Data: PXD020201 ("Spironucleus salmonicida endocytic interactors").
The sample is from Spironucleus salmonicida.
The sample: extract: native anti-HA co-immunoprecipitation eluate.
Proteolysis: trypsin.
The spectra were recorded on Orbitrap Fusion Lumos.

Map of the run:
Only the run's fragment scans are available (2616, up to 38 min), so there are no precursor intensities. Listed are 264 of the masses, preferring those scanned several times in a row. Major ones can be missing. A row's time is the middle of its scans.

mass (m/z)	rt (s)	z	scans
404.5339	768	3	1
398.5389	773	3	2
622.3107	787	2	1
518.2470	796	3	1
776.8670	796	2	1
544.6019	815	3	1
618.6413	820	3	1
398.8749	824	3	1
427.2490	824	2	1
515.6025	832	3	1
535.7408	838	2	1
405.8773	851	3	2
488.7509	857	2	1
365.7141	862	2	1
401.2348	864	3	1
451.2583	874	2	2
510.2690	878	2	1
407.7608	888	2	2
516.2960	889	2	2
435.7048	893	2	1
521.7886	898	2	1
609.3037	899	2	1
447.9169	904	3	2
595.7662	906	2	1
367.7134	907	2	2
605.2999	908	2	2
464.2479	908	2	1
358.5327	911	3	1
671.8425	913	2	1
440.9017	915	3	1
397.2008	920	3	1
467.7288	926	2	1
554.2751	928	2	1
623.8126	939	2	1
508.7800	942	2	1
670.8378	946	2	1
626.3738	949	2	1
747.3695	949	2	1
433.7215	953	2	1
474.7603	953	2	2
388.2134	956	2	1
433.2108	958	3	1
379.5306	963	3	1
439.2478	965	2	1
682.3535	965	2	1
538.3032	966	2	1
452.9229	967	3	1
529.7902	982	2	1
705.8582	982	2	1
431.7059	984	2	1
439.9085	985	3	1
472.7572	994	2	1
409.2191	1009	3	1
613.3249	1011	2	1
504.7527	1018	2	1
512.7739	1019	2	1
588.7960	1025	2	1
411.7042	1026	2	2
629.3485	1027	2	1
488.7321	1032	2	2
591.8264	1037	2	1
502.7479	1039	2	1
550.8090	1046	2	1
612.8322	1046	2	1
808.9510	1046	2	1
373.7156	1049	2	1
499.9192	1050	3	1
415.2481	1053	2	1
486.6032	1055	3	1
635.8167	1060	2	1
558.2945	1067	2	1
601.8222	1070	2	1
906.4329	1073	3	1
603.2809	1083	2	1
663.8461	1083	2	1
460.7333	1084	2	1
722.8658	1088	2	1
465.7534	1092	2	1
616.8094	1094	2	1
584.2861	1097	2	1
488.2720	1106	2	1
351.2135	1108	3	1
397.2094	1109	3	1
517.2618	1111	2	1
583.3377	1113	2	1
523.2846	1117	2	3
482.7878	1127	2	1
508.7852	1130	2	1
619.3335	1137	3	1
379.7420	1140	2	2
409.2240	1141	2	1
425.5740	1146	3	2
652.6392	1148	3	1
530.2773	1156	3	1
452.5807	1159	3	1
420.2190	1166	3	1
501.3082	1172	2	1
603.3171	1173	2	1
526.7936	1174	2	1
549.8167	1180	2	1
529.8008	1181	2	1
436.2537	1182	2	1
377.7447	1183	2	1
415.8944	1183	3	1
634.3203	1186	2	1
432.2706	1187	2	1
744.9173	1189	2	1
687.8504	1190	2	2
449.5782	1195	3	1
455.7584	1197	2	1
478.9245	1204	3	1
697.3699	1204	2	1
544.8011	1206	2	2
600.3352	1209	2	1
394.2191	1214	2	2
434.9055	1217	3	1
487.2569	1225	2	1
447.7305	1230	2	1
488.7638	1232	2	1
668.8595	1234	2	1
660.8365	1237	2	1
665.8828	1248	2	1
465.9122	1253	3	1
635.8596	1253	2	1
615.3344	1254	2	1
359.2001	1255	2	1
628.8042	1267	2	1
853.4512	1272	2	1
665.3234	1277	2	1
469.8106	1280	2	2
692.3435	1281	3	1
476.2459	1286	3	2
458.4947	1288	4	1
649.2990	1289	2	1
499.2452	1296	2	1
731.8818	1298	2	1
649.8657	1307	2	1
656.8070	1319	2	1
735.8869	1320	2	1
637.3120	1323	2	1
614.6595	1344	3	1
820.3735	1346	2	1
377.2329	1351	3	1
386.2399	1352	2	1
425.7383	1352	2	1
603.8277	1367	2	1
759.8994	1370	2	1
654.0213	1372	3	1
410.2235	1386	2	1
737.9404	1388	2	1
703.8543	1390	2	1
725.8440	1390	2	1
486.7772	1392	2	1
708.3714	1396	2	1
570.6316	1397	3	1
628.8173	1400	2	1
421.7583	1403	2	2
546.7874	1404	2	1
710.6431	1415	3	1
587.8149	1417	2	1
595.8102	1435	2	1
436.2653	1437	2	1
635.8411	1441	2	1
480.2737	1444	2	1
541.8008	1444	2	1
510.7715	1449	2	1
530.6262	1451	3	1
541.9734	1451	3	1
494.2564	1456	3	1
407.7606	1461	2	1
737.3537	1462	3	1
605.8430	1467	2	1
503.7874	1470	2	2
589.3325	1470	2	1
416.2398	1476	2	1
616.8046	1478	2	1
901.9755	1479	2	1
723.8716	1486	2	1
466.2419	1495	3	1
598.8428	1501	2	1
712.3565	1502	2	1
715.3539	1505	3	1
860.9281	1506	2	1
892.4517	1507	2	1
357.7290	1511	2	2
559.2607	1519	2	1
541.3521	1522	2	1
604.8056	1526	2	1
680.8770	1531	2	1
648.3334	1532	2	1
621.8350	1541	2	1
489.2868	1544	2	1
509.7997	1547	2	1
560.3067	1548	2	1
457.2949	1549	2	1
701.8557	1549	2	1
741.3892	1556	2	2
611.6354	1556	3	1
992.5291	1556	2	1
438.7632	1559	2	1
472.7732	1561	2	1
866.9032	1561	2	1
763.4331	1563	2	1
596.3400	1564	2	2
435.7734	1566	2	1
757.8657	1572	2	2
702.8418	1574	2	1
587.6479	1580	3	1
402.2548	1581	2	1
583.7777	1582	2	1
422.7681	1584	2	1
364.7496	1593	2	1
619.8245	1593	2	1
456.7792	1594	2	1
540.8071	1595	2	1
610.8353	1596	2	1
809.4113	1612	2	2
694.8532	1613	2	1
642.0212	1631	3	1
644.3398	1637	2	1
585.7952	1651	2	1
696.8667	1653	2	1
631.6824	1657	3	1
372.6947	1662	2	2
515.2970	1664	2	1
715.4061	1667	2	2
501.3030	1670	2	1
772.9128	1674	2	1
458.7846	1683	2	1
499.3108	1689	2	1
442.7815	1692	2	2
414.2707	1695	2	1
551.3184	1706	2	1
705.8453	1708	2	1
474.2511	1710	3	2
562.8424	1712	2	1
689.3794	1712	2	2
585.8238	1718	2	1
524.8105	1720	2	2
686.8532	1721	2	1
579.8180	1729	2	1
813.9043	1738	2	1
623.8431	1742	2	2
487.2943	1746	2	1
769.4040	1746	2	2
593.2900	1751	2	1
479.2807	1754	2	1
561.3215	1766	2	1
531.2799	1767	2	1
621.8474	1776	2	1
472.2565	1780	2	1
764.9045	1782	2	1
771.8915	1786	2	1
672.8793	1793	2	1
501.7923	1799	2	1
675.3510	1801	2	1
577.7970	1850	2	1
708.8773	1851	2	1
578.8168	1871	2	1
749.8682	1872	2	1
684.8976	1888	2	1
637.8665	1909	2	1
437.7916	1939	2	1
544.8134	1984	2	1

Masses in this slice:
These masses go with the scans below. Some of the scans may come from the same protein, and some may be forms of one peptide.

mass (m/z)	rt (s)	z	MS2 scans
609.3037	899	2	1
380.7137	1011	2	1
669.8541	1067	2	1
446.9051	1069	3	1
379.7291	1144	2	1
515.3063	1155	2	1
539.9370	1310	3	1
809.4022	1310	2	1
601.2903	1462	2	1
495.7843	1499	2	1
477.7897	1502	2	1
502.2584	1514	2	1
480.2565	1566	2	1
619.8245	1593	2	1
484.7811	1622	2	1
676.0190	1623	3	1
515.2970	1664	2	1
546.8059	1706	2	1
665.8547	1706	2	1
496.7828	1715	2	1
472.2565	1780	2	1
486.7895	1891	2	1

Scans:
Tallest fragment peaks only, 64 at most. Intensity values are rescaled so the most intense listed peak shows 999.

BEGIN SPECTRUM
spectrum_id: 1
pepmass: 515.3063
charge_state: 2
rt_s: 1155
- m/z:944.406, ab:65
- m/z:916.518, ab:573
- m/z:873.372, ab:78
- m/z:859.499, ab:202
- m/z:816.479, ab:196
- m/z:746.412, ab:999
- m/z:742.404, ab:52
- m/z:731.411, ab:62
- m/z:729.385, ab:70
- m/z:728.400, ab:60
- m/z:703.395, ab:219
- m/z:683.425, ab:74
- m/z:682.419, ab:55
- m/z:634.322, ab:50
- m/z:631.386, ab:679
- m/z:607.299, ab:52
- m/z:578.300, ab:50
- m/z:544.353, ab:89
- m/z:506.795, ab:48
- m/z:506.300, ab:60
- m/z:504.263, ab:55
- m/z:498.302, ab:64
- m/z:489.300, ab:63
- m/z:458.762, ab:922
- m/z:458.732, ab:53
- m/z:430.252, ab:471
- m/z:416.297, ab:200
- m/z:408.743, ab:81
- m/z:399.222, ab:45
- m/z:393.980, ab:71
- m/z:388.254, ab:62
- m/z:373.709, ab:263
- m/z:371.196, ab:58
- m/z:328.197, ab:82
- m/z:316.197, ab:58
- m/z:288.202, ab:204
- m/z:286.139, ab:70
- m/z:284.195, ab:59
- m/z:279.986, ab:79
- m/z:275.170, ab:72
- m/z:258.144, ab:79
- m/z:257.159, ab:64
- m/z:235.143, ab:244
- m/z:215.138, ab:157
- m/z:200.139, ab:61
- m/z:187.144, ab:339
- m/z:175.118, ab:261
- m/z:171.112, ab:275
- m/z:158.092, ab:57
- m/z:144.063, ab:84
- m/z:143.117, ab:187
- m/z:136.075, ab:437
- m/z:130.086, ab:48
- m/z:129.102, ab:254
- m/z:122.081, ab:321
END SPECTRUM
Assigned peaks:
175.12,y1 +R
288.20,y2 +L
416.30,y3 +K
544.35,y4 +Q
631.39,y5 +S
316.20,y5++
746.41,y6 +D
373.71,y6++
859.50,y7 +L
430.25,y7++
916.52,y8 +G
458.76,y8++
171.11,b2 +LG
284.20,b3 +L
399.22,b4 +D
742.40,b7 +SQK
158.09,y1-NH3
728.40,y6-H2O
729.39,y6-NH3
143.12,a2
506.30,prec-H2O++
506.80,prec-NH3++
257.16,internal-QK
286.14,internal-GLD
Peptide: LGLDSQKLR [firm]
Probably mixed in: YVQHETDALTIQK (3+, m/z 515.93): y2 275.17, y3 388.25, y4 489.30, b7 873.37, b8 944.41

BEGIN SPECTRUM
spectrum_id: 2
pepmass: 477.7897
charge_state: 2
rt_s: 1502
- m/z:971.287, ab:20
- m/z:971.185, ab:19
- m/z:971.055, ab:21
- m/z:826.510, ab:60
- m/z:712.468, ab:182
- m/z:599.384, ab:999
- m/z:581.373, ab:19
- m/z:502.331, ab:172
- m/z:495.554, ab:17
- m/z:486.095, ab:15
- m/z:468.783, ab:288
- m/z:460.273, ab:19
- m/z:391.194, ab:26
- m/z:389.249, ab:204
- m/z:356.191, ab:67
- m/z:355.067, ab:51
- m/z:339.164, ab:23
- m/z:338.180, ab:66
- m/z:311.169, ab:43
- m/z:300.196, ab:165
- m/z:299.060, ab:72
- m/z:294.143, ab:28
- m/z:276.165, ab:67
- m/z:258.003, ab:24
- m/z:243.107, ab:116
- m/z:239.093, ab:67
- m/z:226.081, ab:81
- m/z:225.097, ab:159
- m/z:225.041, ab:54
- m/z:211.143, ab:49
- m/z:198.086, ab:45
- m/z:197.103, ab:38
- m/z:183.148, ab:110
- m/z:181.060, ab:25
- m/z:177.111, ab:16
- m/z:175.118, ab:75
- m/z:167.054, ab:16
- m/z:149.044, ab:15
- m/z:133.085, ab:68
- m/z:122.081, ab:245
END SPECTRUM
Assigned peaks:
175.12,y1 +R
276.17,y2 +T
389.25,y3 +L
502.33,y4 +I
599.38,y5 +P
300.20,y5++
712.47,y6 +L
826.51,y7 +N
243.11,b2 +QN
356.19,b3 +L
581.37,y5-H2O
225.10,b2-H2O
226.08,b2-NH3
338.18,b3-H2O
339.16,b3-NH3
468.78,prec-H2O++
183.15,internal-LP-CO
211.14,internal-LP
Peptide: QNLPILTR [firm]

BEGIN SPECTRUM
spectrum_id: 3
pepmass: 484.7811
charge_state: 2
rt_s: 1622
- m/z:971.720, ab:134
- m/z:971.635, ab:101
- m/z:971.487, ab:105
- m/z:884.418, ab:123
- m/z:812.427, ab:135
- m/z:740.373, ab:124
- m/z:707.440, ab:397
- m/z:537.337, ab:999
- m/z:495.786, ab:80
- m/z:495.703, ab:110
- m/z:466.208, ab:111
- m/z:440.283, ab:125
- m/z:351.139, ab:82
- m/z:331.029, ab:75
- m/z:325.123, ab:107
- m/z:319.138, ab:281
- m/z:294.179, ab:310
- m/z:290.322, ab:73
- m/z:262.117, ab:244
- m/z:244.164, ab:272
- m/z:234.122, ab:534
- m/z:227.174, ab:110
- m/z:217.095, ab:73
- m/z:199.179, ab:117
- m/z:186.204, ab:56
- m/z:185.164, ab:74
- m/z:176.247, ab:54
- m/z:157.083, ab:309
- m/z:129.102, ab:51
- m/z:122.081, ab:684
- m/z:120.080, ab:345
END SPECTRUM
Assigned peaks:
244.16,y2 +PK
440.28,y4 +PV
537.34,y5 +P
707.44,y7 +GL
262.12,b2 +NF
319.14,b3 +G
129.10,y1-H2O
234.12,a2
294.18,internal-PPV
120.08,imm(F)
Peptide: NFGLPPVPK [firm]

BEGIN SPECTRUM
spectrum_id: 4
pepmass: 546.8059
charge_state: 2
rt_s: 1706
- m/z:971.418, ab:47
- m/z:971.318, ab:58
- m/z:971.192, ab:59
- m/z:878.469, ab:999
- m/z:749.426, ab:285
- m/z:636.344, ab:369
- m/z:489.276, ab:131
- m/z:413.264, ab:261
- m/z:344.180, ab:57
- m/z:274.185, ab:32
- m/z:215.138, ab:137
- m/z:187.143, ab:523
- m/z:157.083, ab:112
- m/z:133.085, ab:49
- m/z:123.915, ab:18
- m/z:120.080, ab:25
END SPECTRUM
Assigned peaks:
274.19,y2 +VR
489.28,y4 +TN
636.34,y5 +F
749.43,y6 +L
878.47,y7 +E
215.14,b2 +TI
344.18,b3 +E
187.14,a2
120.08,imm(F)
Peptide: TIELFTNVR [firm]

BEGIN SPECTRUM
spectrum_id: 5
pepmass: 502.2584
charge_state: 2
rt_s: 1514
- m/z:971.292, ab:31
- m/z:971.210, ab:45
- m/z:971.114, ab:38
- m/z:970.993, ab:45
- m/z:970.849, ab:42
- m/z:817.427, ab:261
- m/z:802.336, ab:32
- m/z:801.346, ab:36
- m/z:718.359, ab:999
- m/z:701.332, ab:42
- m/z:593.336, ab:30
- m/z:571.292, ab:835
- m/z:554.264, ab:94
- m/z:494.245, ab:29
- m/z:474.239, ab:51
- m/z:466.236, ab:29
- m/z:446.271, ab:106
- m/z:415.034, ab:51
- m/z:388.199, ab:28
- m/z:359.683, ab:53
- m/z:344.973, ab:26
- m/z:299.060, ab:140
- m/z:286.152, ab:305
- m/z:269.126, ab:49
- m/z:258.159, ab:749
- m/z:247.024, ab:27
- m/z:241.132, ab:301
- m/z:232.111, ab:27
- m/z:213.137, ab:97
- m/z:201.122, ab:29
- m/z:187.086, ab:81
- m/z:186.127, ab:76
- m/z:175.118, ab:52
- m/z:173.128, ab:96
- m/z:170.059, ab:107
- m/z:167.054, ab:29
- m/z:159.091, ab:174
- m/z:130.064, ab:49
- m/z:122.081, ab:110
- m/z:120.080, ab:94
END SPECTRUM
Assigned peaks:
175.12,y1 +R
474.24,y4 +NQG
571.29,y5 +P
718.36,y6 +F
359.68,y6++
817.43,y7 +V
286.15,b2 +WV
554.26,y5-NH3
701.33,y6-NH3
258.16,a2
120.08,imm(F)
159.09,imm(W)
Peptide: WVFPNQGR [firm]

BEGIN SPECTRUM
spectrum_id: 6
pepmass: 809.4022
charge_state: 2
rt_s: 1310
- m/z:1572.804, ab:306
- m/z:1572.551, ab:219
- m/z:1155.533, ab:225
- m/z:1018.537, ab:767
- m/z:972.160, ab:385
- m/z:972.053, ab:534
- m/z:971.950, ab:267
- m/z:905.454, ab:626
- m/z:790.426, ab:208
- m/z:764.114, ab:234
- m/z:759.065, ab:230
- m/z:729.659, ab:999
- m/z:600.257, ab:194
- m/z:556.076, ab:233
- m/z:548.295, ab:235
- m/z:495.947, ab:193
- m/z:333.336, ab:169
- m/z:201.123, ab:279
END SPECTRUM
Assigned peaks:
790.43,y7
905.45,y8 +D
1018.54,y9 +L
600.26,b5
201.12,a2
Peptide: DLENQLDDASIKEK [tentative]

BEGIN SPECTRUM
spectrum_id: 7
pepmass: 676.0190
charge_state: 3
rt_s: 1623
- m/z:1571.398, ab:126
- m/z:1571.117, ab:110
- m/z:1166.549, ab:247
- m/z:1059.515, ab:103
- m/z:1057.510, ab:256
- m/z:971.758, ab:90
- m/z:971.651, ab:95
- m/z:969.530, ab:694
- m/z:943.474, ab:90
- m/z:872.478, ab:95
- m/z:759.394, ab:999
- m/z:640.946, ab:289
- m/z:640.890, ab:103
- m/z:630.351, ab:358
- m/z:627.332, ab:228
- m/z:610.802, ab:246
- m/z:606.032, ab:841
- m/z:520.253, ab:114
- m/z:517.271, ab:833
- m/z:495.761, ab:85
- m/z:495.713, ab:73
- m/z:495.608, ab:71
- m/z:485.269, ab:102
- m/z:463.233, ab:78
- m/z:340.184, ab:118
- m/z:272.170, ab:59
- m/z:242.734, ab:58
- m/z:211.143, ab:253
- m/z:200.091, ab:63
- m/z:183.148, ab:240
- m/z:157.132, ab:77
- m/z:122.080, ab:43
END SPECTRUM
Assigned peaks:
517.27,y5
630.35,y6 +I
759.39,y7 +E
872.48,y8 +I
969.53,y9 +P
485.27,y9++
211.14,b2 +PL
627.33,b6
943.47,b9 +SQT
1057.51,b10 +N
183.15,a2
340.18,internal-PIE
Peptide: PLISTDSQTNPIEIPSGTR [good]

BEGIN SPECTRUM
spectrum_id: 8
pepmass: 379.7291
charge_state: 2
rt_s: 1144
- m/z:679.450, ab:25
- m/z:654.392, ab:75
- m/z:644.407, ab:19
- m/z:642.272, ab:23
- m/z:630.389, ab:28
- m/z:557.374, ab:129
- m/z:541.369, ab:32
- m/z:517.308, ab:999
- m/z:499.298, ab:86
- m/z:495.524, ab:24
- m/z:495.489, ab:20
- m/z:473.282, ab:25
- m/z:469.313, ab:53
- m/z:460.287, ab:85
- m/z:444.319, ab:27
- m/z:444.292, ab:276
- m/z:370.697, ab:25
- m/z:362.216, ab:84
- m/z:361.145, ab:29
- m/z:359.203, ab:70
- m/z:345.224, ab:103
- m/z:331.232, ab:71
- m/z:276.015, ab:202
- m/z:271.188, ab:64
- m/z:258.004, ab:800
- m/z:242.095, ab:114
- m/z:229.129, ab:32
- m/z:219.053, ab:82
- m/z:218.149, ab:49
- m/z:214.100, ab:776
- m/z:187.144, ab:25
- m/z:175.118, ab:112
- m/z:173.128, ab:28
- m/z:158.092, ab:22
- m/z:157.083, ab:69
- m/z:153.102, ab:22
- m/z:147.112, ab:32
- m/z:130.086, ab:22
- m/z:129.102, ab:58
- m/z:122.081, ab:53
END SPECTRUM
Assigned peaks:
175.12,y1 +R
345.22,y3 +IG
444.29,y4 +V
557.37,y5 +I
644.41,y6 +S
158.09,y1-NH3
Peptide: NSIVIGR [good]

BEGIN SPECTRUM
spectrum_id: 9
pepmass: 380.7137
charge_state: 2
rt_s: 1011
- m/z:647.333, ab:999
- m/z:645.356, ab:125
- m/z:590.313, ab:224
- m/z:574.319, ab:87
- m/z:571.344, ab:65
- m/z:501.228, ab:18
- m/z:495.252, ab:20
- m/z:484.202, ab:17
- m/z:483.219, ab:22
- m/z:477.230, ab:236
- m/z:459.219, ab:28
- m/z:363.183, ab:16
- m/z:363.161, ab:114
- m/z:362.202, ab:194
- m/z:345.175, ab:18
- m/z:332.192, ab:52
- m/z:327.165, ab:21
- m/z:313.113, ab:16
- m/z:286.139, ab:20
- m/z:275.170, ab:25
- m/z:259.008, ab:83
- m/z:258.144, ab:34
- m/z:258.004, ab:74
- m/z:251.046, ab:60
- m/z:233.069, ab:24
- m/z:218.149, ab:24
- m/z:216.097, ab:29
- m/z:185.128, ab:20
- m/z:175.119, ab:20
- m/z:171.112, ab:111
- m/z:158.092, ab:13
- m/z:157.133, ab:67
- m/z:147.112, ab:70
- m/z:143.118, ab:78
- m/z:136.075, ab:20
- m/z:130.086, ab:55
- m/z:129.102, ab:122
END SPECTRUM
Compared with scan 1, this peptide measures about 269.19 Da lighter. Recurring here: scan 1's b2. Moved by the same mass: scan 1's y3 to 147.11 (y1 here), y4 to 275.17 (y2 here), y5 to 362.20 (y3 here), y6 to 477.23 (y4 here), y7 to 590.31 (y5 here).
Assigned peaks:
147.11,y1 +K
275.17,y2 +Q
362.20,y3 +S
477.23,y4 +D
590.31,y5 +L
647.33,y6 +G
171.11,b2 +LG
129.10,y1-H2O
130.09,y1-NH3
258.14,y2-NH3
345.18,y3-NH3
459.22,y4-H2O
143.12,a2
216.10,internal-SQ
286.14,internal-GLD
Peptide: LGLDSQK [firm]

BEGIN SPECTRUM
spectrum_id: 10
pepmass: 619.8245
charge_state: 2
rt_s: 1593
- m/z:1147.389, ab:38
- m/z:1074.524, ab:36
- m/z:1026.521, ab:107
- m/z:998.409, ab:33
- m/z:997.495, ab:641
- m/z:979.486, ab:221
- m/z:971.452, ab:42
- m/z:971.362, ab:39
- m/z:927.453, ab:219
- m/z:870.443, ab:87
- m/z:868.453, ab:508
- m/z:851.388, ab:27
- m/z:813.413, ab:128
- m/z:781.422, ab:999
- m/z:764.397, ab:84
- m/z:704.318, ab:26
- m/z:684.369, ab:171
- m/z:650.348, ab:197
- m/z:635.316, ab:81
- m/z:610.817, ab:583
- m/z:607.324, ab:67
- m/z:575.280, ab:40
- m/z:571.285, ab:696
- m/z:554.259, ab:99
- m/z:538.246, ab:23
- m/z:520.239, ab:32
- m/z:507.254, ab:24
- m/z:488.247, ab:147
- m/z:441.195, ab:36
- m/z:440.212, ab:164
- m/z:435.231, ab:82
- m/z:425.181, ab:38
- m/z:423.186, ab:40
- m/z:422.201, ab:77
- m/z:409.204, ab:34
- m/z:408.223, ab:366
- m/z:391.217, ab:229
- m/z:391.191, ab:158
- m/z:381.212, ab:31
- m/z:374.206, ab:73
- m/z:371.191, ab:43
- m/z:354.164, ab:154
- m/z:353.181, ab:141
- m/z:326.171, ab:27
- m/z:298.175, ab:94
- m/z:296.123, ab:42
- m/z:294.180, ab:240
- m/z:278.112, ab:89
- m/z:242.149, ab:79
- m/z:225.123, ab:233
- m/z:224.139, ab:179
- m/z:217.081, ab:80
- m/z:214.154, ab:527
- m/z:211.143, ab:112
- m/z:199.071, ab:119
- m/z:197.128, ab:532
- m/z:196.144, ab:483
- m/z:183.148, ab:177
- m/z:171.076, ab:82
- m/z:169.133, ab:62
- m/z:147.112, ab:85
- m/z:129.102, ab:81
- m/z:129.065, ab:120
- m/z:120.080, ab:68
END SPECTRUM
Assigned peaks:
147.11,y1 +K
294.18,y2 +F
408.22,y3 +N
571.29,y4 +Y
684.37,y5 +I
781.42,y6 +P
391.22,y6++
868.45,y7 +S
997.50,y8 +E
242.15,b2 +QI
371.19,b3 +E
129.10,y1-H2O
554.26,y4-NH3
764.40,y6-NH3
979.49,y8-H2O
224.14,b2-H2O
225.12,b2-NH3
353.18,b3-H2O
354.16,b3-NH3
440.21,b4-H2O
441.20,b4-NH3
538.25,b5-NH3
650.35,b6-H2O
813.41,b7-H2O
927.45,b8-H2O
1074.52,b9-H2O
214.15,a2
610.82,prec-H2O++
183.15,internal-PI-CO
199.07,internal-ES-H2O
211.14,internal-PI
217.08,internal-ES
278.11,internal-YN
298.18,internal-SPI
374.21,internal-PIY
425.18,internal-YNF
488.25,internal-PIYN
635.32,internal-PIYNF
120.08,imm(F)
Peptide: QIESPIYNFK [firm]

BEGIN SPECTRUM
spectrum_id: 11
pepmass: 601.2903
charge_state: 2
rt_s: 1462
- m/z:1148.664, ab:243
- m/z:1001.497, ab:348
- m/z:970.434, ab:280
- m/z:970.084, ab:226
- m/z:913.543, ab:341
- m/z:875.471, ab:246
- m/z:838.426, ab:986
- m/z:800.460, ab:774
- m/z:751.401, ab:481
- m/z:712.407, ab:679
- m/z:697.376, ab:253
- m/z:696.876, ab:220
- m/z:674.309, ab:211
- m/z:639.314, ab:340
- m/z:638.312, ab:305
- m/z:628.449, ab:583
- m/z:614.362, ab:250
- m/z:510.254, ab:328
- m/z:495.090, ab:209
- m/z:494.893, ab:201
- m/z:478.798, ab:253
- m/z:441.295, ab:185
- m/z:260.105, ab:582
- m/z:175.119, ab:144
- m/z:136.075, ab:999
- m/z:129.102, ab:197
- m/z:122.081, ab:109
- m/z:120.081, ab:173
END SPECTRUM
Assigned peaks:
510.25,y4
638.31,y5 +Q
751.40,y6 +I
838.43,y7 +S
1001.50,y8 +Y
129.10,y1-H2O
674.31,b6-H2O
120.08,imm(F)
136.08,imm(Y)
Peptide: EAYSIQDTFK [firm]

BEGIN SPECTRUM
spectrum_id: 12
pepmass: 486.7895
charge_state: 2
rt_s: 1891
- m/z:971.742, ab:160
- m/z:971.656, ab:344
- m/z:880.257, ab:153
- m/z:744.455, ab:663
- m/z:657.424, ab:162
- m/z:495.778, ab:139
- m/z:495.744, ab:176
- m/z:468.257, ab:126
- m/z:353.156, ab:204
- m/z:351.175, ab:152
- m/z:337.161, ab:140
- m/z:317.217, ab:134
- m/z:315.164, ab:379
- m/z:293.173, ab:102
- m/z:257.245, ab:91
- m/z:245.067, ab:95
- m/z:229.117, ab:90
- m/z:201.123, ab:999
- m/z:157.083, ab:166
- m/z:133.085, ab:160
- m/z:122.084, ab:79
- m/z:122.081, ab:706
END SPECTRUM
Assigned peaks:
317.22,y3 +LGK
657.42,y6 +NLL
744.46,y7 +S
229.12,b2 +DL
201.12,a2
315.16,internal-LSN
Peptide: DLSNLLLGK [fair]

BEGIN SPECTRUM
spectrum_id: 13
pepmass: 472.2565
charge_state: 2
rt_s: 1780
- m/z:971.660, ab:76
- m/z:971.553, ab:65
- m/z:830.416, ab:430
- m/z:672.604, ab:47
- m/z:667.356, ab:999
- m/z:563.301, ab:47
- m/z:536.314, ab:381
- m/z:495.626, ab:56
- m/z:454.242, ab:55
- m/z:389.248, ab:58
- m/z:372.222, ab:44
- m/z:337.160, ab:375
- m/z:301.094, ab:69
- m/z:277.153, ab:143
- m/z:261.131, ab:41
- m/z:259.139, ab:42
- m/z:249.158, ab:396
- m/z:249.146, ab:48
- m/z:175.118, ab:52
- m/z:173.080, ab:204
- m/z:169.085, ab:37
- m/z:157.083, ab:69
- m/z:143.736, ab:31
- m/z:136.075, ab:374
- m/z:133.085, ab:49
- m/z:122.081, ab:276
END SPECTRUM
Assigned peaks:
175.12,y1 +R
389.25,y3 +LT
536.31,y4 +F
667.36,y5 +M
830.42,y6 +Y
277.15,b2 +IY
259.14,y2-NH3
372.22,y3-NH3
249.16,a2
136.08,imm(Y)
Peptide: IYMFLTR [firm]

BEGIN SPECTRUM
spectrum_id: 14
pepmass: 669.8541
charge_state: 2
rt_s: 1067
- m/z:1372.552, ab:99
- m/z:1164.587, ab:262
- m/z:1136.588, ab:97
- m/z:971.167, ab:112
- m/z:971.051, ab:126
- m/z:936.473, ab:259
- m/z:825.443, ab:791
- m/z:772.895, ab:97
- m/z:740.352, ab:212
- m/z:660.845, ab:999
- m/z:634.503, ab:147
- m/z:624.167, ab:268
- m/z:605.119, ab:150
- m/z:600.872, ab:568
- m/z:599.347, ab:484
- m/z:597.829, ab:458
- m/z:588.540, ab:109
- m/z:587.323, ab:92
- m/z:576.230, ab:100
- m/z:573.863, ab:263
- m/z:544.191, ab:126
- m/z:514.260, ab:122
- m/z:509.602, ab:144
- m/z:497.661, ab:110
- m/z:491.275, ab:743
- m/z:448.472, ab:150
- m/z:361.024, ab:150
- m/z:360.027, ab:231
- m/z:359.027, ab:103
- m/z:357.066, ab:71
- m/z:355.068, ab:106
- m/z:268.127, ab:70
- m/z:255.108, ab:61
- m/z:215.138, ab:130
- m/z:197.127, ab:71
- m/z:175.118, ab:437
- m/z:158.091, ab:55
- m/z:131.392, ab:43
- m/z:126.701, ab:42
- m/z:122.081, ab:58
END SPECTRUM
Assigned peaks:
175.12,y1 +R
599.35,y5
825.44,y7 +PE
491.28,y8++ +R
514.26,b4
740.35,b6 +PE
936.47,b8 +PV
1164.59,b10 +VE
158.09,y1-NH3
215.14,a2
1136.59,a10
660.85,prec-H2O++
197.13,internal-PV
Peptide: EIDRPEPVVER [firm]

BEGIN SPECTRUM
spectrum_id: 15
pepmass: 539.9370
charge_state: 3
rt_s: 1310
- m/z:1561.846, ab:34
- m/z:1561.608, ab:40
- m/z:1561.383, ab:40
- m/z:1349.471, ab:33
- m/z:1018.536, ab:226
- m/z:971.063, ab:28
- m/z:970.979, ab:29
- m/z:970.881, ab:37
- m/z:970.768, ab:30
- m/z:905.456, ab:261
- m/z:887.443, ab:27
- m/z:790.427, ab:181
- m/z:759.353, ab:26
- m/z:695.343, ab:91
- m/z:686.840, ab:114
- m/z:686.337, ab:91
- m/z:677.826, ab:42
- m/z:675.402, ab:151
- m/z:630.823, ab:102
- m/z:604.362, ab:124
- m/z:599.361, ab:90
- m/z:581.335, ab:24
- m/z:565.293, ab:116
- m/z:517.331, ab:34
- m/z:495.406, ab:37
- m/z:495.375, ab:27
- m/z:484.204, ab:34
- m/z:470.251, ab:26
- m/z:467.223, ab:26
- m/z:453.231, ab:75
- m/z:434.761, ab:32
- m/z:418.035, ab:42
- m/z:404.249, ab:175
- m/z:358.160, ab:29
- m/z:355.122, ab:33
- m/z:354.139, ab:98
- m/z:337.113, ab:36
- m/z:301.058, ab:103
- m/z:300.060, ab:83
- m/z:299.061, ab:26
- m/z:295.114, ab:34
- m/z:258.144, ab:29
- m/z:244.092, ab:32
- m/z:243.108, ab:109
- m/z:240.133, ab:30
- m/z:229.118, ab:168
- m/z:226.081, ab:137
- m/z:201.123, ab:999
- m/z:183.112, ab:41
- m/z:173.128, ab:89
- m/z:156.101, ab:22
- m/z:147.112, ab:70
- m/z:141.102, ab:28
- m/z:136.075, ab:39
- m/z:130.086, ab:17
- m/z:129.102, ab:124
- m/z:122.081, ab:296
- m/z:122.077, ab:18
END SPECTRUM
Assigned peaks:
147.11,y1 +K
404.25,y3 +KE
517.33,y4 +I
604.36,y5 +S
675.40,y6 +A
790.43,y7 +D
905.46,y8 +D
453.23,y8++
1018.54,y9 +L
630.82,y11++ +NQ
695.34,y12++ +E
229.12,b2 +DL
358.16,b3 +E
129.10,y1-H2O
130.09,y1-NH3
258.14,y2-H2O
887.44,y8-H2O
565.29,y10-NH3++
686.34,y12-H2O++
201.12,a2
226.08,internal-EN-H2O
243.11,internal-NQ
244.09,internal-EN
686.84,y12-H2O++ isotope
Peptide: DLENQLDDASIKEK [firm]

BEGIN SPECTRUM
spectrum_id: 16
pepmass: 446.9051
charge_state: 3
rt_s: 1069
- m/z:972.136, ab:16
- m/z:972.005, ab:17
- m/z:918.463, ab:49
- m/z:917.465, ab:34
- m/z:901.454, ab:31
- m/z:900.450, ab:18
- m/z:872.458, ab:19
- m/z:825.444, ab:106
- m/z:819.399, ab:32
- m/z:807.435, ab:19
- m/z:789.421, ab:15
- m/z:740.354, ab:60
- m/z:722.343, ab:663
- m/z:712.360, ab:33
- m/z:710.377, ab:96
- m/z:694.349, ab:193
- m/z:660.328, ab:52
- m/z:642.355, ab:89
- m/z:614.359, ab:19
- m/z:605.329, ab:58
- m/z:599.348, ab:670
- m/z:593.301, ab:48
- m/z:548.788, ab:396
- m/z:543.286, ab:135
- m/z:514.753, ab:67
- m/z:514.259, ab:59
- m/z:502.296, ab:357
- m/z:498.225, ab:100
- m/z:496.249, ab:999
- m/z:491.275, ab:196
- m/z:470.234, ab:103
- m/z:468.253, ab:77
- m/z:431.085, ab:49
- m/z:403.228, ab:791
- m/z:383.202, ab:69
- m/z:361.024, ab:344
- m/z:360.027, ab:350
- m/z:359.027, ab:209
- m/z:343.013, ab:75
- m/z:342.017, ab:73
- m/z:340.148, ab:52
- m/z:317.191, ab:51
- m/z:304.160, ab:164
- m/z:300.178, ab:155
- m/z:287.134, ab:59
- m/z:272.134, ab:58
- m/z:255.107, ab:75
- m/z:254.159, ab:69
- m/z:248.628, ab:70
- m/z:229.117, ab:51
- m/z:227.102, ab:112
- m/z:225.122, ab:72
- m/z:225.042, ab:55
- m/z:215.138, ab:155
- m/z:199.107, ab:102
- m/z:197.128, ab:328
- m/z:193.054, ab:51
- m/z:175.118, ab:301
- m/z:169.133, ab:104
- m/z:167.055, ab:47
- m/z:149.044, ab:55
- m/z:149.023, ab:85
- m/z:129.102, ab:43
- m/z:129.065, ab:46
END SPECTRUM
Same neutral mass as scan 14, in a different charge state and at about the same time. The peaks in common include that scan's b4, b6, y1, y5, y7 and y8++.
Assigned peaks:
175.12,y1 +R
304.16,y2 +E
403.23,y3 +V
502.30,y4 +V
599.35,y5 +P
300.18,y5++
825.44,y7 +PE
491.28,y8++ +R
548.79,y9++ +D
605.33,y10++ +I
514.26,b4
740.35,b6 +PE
287.13,y2-NH3
710.38,y6-H2O
807.44,y7-H2O
225.12,b2-H2O
340.15,b3-H2O
496.25,b4-H2O
248.63,b4-H2O++
593.30,b5-H2O
722.34,b6-H2O
819.40,b7-H2O
918.46,b8-H2O
215.14,a2
712.36,a6
169.13,internal-PV-CO
197.13,internal-PV
199.11,internal-PE-CO
227.10,internal-PE
229.12,internal-ID
254.16,internal-RP
272.13,internal-DR
383.20,internal-RPE
498.23,internal-DRPE
Peptide: EIDRPEPVVER [firm]

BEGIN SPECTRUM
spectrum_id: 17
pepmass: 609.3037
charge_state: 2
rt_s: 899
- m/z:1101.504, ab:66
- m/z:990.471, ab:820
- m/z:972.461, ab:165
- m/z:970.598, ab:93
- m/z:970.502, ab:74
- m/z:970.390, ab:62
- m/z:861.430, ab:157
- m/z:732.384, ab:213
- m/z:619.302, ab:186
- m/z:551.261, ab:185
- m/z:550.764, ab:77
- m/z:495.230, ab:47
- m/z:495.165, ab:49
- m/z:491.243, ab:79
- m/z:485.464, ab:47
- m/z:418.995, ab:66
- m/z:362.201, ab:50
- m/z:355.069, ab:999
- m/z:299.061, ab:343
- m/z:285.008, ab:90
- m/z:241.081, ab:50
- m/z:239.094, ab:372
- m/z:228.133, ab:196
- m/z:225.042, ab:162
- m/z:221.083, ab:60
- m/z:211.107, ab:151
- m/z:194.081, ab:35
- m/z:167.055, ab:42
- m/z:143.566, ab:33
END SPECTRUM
Assigned peaks:
362.20,y3 +NTK
491.24,y4 +E
619.30,y5 +Q
732.38,y6 +L
861.43,y7 +E
990.47,y8 +E
228.13,b2 +VQ
972.46,y8-H2O
1101.50,y9-NH3
550.76,y9-H2O++
551.26,y9-NH3++
211.11,b2-NH3
Peptide: VQEELQENTK [firm]

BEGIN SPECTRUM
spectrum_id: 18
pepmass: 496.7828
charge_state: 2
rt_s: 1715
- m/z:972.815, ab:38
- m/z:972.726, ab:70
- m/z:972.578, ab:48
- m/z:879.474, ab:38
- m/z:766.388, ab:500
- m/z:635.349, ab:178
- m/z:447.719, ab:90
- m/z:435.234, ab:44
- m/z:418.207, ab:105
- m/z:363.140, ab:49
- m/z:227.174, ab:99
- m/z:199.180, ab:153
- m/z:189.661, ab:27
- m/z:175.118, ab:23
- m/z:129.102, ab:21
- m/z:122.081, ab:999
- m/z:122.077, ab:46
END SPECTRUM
Assigned peaks:
175.12,y1 +R
435.23,y3 +PY
635.35,y5 +SL
766.39,y6 +M
879.47,y7 +I
227.17,b2 +LI
418.21,y3-NH3
199.18,a2
Peptide: LIMSLPYR [firm]

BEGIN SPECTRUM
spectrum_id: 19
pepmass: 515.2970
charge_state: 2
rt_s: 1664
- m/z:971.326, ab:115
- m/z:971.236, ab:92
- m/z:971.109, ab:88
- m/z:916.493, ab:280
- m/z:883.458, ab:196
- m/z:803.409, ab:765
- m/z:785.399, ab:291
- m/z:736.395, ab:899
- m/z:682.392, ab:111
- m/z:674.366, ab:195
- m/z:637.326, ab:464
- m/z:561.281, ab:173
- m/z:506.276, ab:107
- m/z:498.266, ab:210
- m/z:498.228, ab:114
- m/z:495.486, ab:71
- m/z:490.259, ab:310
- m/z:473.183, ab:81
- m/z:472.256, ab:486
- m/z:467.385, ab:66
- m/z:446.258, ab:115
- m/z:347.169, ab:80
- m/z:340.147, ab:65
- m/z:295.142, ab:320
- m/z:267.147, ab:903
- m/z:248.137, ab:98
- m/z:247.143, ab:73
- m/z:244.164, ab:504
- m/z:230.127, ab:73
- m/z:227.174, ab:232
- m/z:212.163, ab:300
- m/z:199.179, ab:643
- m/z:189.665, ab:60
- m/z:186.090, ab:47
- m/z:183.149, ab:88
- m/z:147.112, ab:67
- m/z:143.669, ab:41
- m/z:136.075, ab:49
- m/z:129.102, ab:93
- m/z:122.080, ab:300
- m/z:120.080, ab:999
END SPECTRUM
Assigned peaks:
147.11,y1 +K
446.26,y4 +DLA
561.28,y5 +D
674.37,y6 +L
803.41,y7 +E
916.49,y8 +I
227.17,b2 +II
129.10,y1-H2O
785.40,y7-H2O
199.18,a2
473.18,internal-ELDD
Peptide: IIELDDLAK [good]

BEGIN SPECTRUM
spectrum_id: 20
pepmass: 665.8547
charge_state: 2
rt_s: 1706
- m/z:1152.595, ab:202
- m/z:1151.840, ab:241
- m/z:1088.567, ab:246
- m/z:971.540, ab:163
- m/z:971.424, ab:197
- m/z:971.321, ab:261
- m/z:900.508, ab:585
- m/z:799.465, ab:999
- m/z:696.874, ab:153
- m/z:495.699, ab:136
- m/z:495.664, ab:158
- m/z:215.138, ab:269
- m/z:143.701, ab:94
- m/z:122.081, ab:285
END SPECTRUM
Assigned peaks:
799.47,y7
900.51,y8 +T
1088.57,y10 +GM
215.14,a2
Peptide: ELGMTPDVLVTR [good]

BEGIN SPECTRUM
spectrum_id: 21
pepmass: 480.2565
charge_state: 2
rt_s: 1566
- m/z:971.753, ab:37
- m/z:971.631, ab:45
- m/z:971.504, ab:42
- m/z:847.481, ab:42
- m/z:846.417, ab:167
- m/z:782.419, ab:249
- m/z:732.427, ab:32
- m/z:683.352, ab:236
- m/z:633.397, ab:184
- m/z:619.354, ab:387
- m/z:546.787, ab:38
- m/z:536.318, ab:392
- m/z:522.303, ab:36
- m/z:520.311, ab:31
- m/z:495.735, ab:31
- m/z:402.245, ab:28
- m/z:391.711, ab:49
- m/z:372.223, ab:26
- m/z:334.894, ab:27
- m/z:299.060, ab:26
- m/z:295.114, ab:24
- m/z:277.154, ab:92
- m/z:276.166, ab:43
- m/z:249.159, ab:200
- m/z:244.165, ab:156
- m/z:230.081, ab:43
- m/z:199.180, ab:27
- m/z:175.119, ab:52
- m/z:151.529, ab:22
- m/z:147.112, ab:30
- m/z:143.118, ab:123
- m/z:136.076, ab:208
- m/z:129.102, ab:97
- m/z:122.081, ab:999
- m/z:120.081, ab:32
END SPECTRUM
Relative to scan 13, this peptide measures about 16.00 Da heavier. The peaks in common include that scan's b2, y1 and y4. Moved by the same mass: that scan's y5 to 683.35, y6 to 846.42.
Assigned peaks:
175.12,y1 +R
276.17,y2 +T
536.32,y4 +FL
683.35,y5 +M(ox)
846.42,y6 +Y
277.15,b2 +IY
372.22,y3-NH3
619.35,y5-CH4SO
782.42,y6-CH4SO
249.16,a2
120.08,imm(F)
136.08,imm(Y)
Peptide: IYM(ox)FLTR [firm]

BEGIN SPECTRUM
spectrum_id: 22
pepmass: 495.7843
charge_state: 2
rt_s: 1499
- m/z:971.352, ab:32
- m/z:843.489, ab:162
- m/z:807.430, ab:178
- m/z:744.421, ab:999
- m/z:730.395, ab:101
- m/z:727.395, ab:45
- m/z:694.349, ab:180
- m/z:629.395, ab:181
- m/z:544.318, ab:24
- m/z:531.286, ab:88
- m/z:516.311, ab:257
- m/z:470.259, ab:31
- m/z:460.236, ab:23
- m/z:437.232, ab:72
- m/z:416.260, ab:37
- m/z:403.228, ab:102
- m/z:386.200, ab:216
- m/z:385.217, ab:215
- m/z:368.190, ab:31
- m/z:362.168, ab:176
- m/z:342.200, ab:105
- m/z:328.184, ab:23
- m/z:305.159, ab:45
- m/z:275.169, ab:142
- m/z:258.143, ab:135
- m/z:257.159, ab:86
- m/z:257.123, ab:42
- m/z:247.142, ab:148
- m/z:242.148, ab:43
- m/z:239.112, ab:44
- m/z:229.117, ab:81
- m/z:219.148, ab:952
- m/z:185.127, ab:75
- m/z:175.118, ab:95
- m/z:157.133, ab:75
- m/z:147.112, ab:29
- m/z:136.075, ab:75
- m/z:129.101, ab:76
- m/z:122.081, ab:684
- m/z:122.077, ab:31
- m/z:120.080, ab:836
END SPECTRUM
Assigned peaks:
147.11,y1 +K
275.17,y2 +Q
403.23,y3 +Q
516.31,y4 +I
629.40,y5 +L
744.42,y6 +D
843.49,y7 +V
247.14,b2 +FV
362.17,b3 +D
129.10,y1-H2O
257.16,y2-H2O
258.14,y2-NH3
385.22,y3-H2O
386.20,y3-NH3
727.40,y6-NH3
219.15,a2
229.12,internal-DL
242.15,internal-IQ
257.12,internal-QQ
328.18,internal-VDL
342.20,internal-DLI
470.26,internal-DLIQ
120.08,imm(F)
Peptide: FVDLIQQK [firm]

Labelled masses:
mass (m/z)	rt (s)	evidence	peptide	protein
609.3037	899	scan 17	VQEELQENTK	Uncharacterized protein (V6LXH2)
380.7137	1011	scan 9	LGLDSQK	glycine--tRNA ligase (V6LQR6)
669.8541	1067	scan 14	EIDRPEPVVER	Uncharacterized protein (V6LXH2)
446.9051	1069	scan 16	EIDRPEPVVER	Uncharacterized protein (V6LXH2)
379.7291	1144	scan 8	NSIVIGR	Uridine kinase (V6LVN2)
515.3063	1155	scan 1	LGLDSQKLR	glycine--tRNA ligase (V6LQR6)
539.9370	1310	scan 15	DLENQLDDASIKEK	Uncharacterized protein (V6LXH2)
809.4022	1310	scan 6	DLENQLDDASIKEK (uncertain)	Uncharacterized protein (V6LXH2), if the peptide is right
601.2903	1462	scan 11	EAYSIQDTFK	Uncharacterized protein (V6LXH2)
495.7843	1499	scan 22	FVDLIQQK	Nuclear pore protein (V6LQN5)
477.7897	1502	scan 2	QNLPILTR	Uridine kinase (V6LVN2)
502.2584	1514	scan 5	WVFPNQGR	Uridine kinase (V6LVN2)
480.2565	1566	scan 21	IYM(ox)FLTR	glycine--tRNA ligase (V6LQR6)
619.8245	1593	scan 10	QIESPIYNFK	Uridine kinase (V6LVN2)
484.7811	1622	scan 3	NFGLPPVPK	Uncharacterized protein (V6LXH2)
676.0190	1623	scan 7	PLISTDSQTNPIEIPSGTR	Uridine kinase (V6LVN2)
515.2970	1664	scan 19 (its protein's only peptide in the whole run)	IIELDDLAK	Haloacid dehalogenase-like hydrolase family protein (V6LN65) (rests on one peptide)
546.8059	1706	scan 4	TIELFTNVR	Uridine kinase (V6LVN2)
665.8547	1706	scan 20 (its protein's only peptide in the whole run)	ELGMTPDVLVTR	CTP synthase (V6LHT4) (rests on one peptide)
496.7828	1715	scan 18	LIMSLPYR	Uridine kinase (V6LVN2)
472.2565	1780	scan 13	IYMFLTR	glycine--tRNA ligase (V6LQR6)
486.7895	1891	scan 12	DLSNLLLGK (uncertain)	Uridine kinase (V6LVN2), if the peptide is right

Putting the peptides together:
- Scans 1, 9, 13 and 21: 3 peptides of glycine--tRNA ligase (SS50377_13082, V6LQR6). These scans cover residues 287-302 of its 578 residues.
- Scans 2, 4, 5, 7, 8, 10 and 18: 7 peptides of Uridine kinase (SS50377_11290, V6LVN2). These scans cover residues 2-20, 158-165, 336-342, 429-438, 447-454, 522-530 and 536-543 of its 616 residues. Scan 12 may belong here too.
- Scans 3, 11, 14, 15, 16 and 17: 5 peptides of Uncharacterized protein (SS50377_10465, V6LXH2). These scans cover residues 78-86, 142-152, 159-182 and 333-342 of its 547 residues. Scan 6 may belong here too.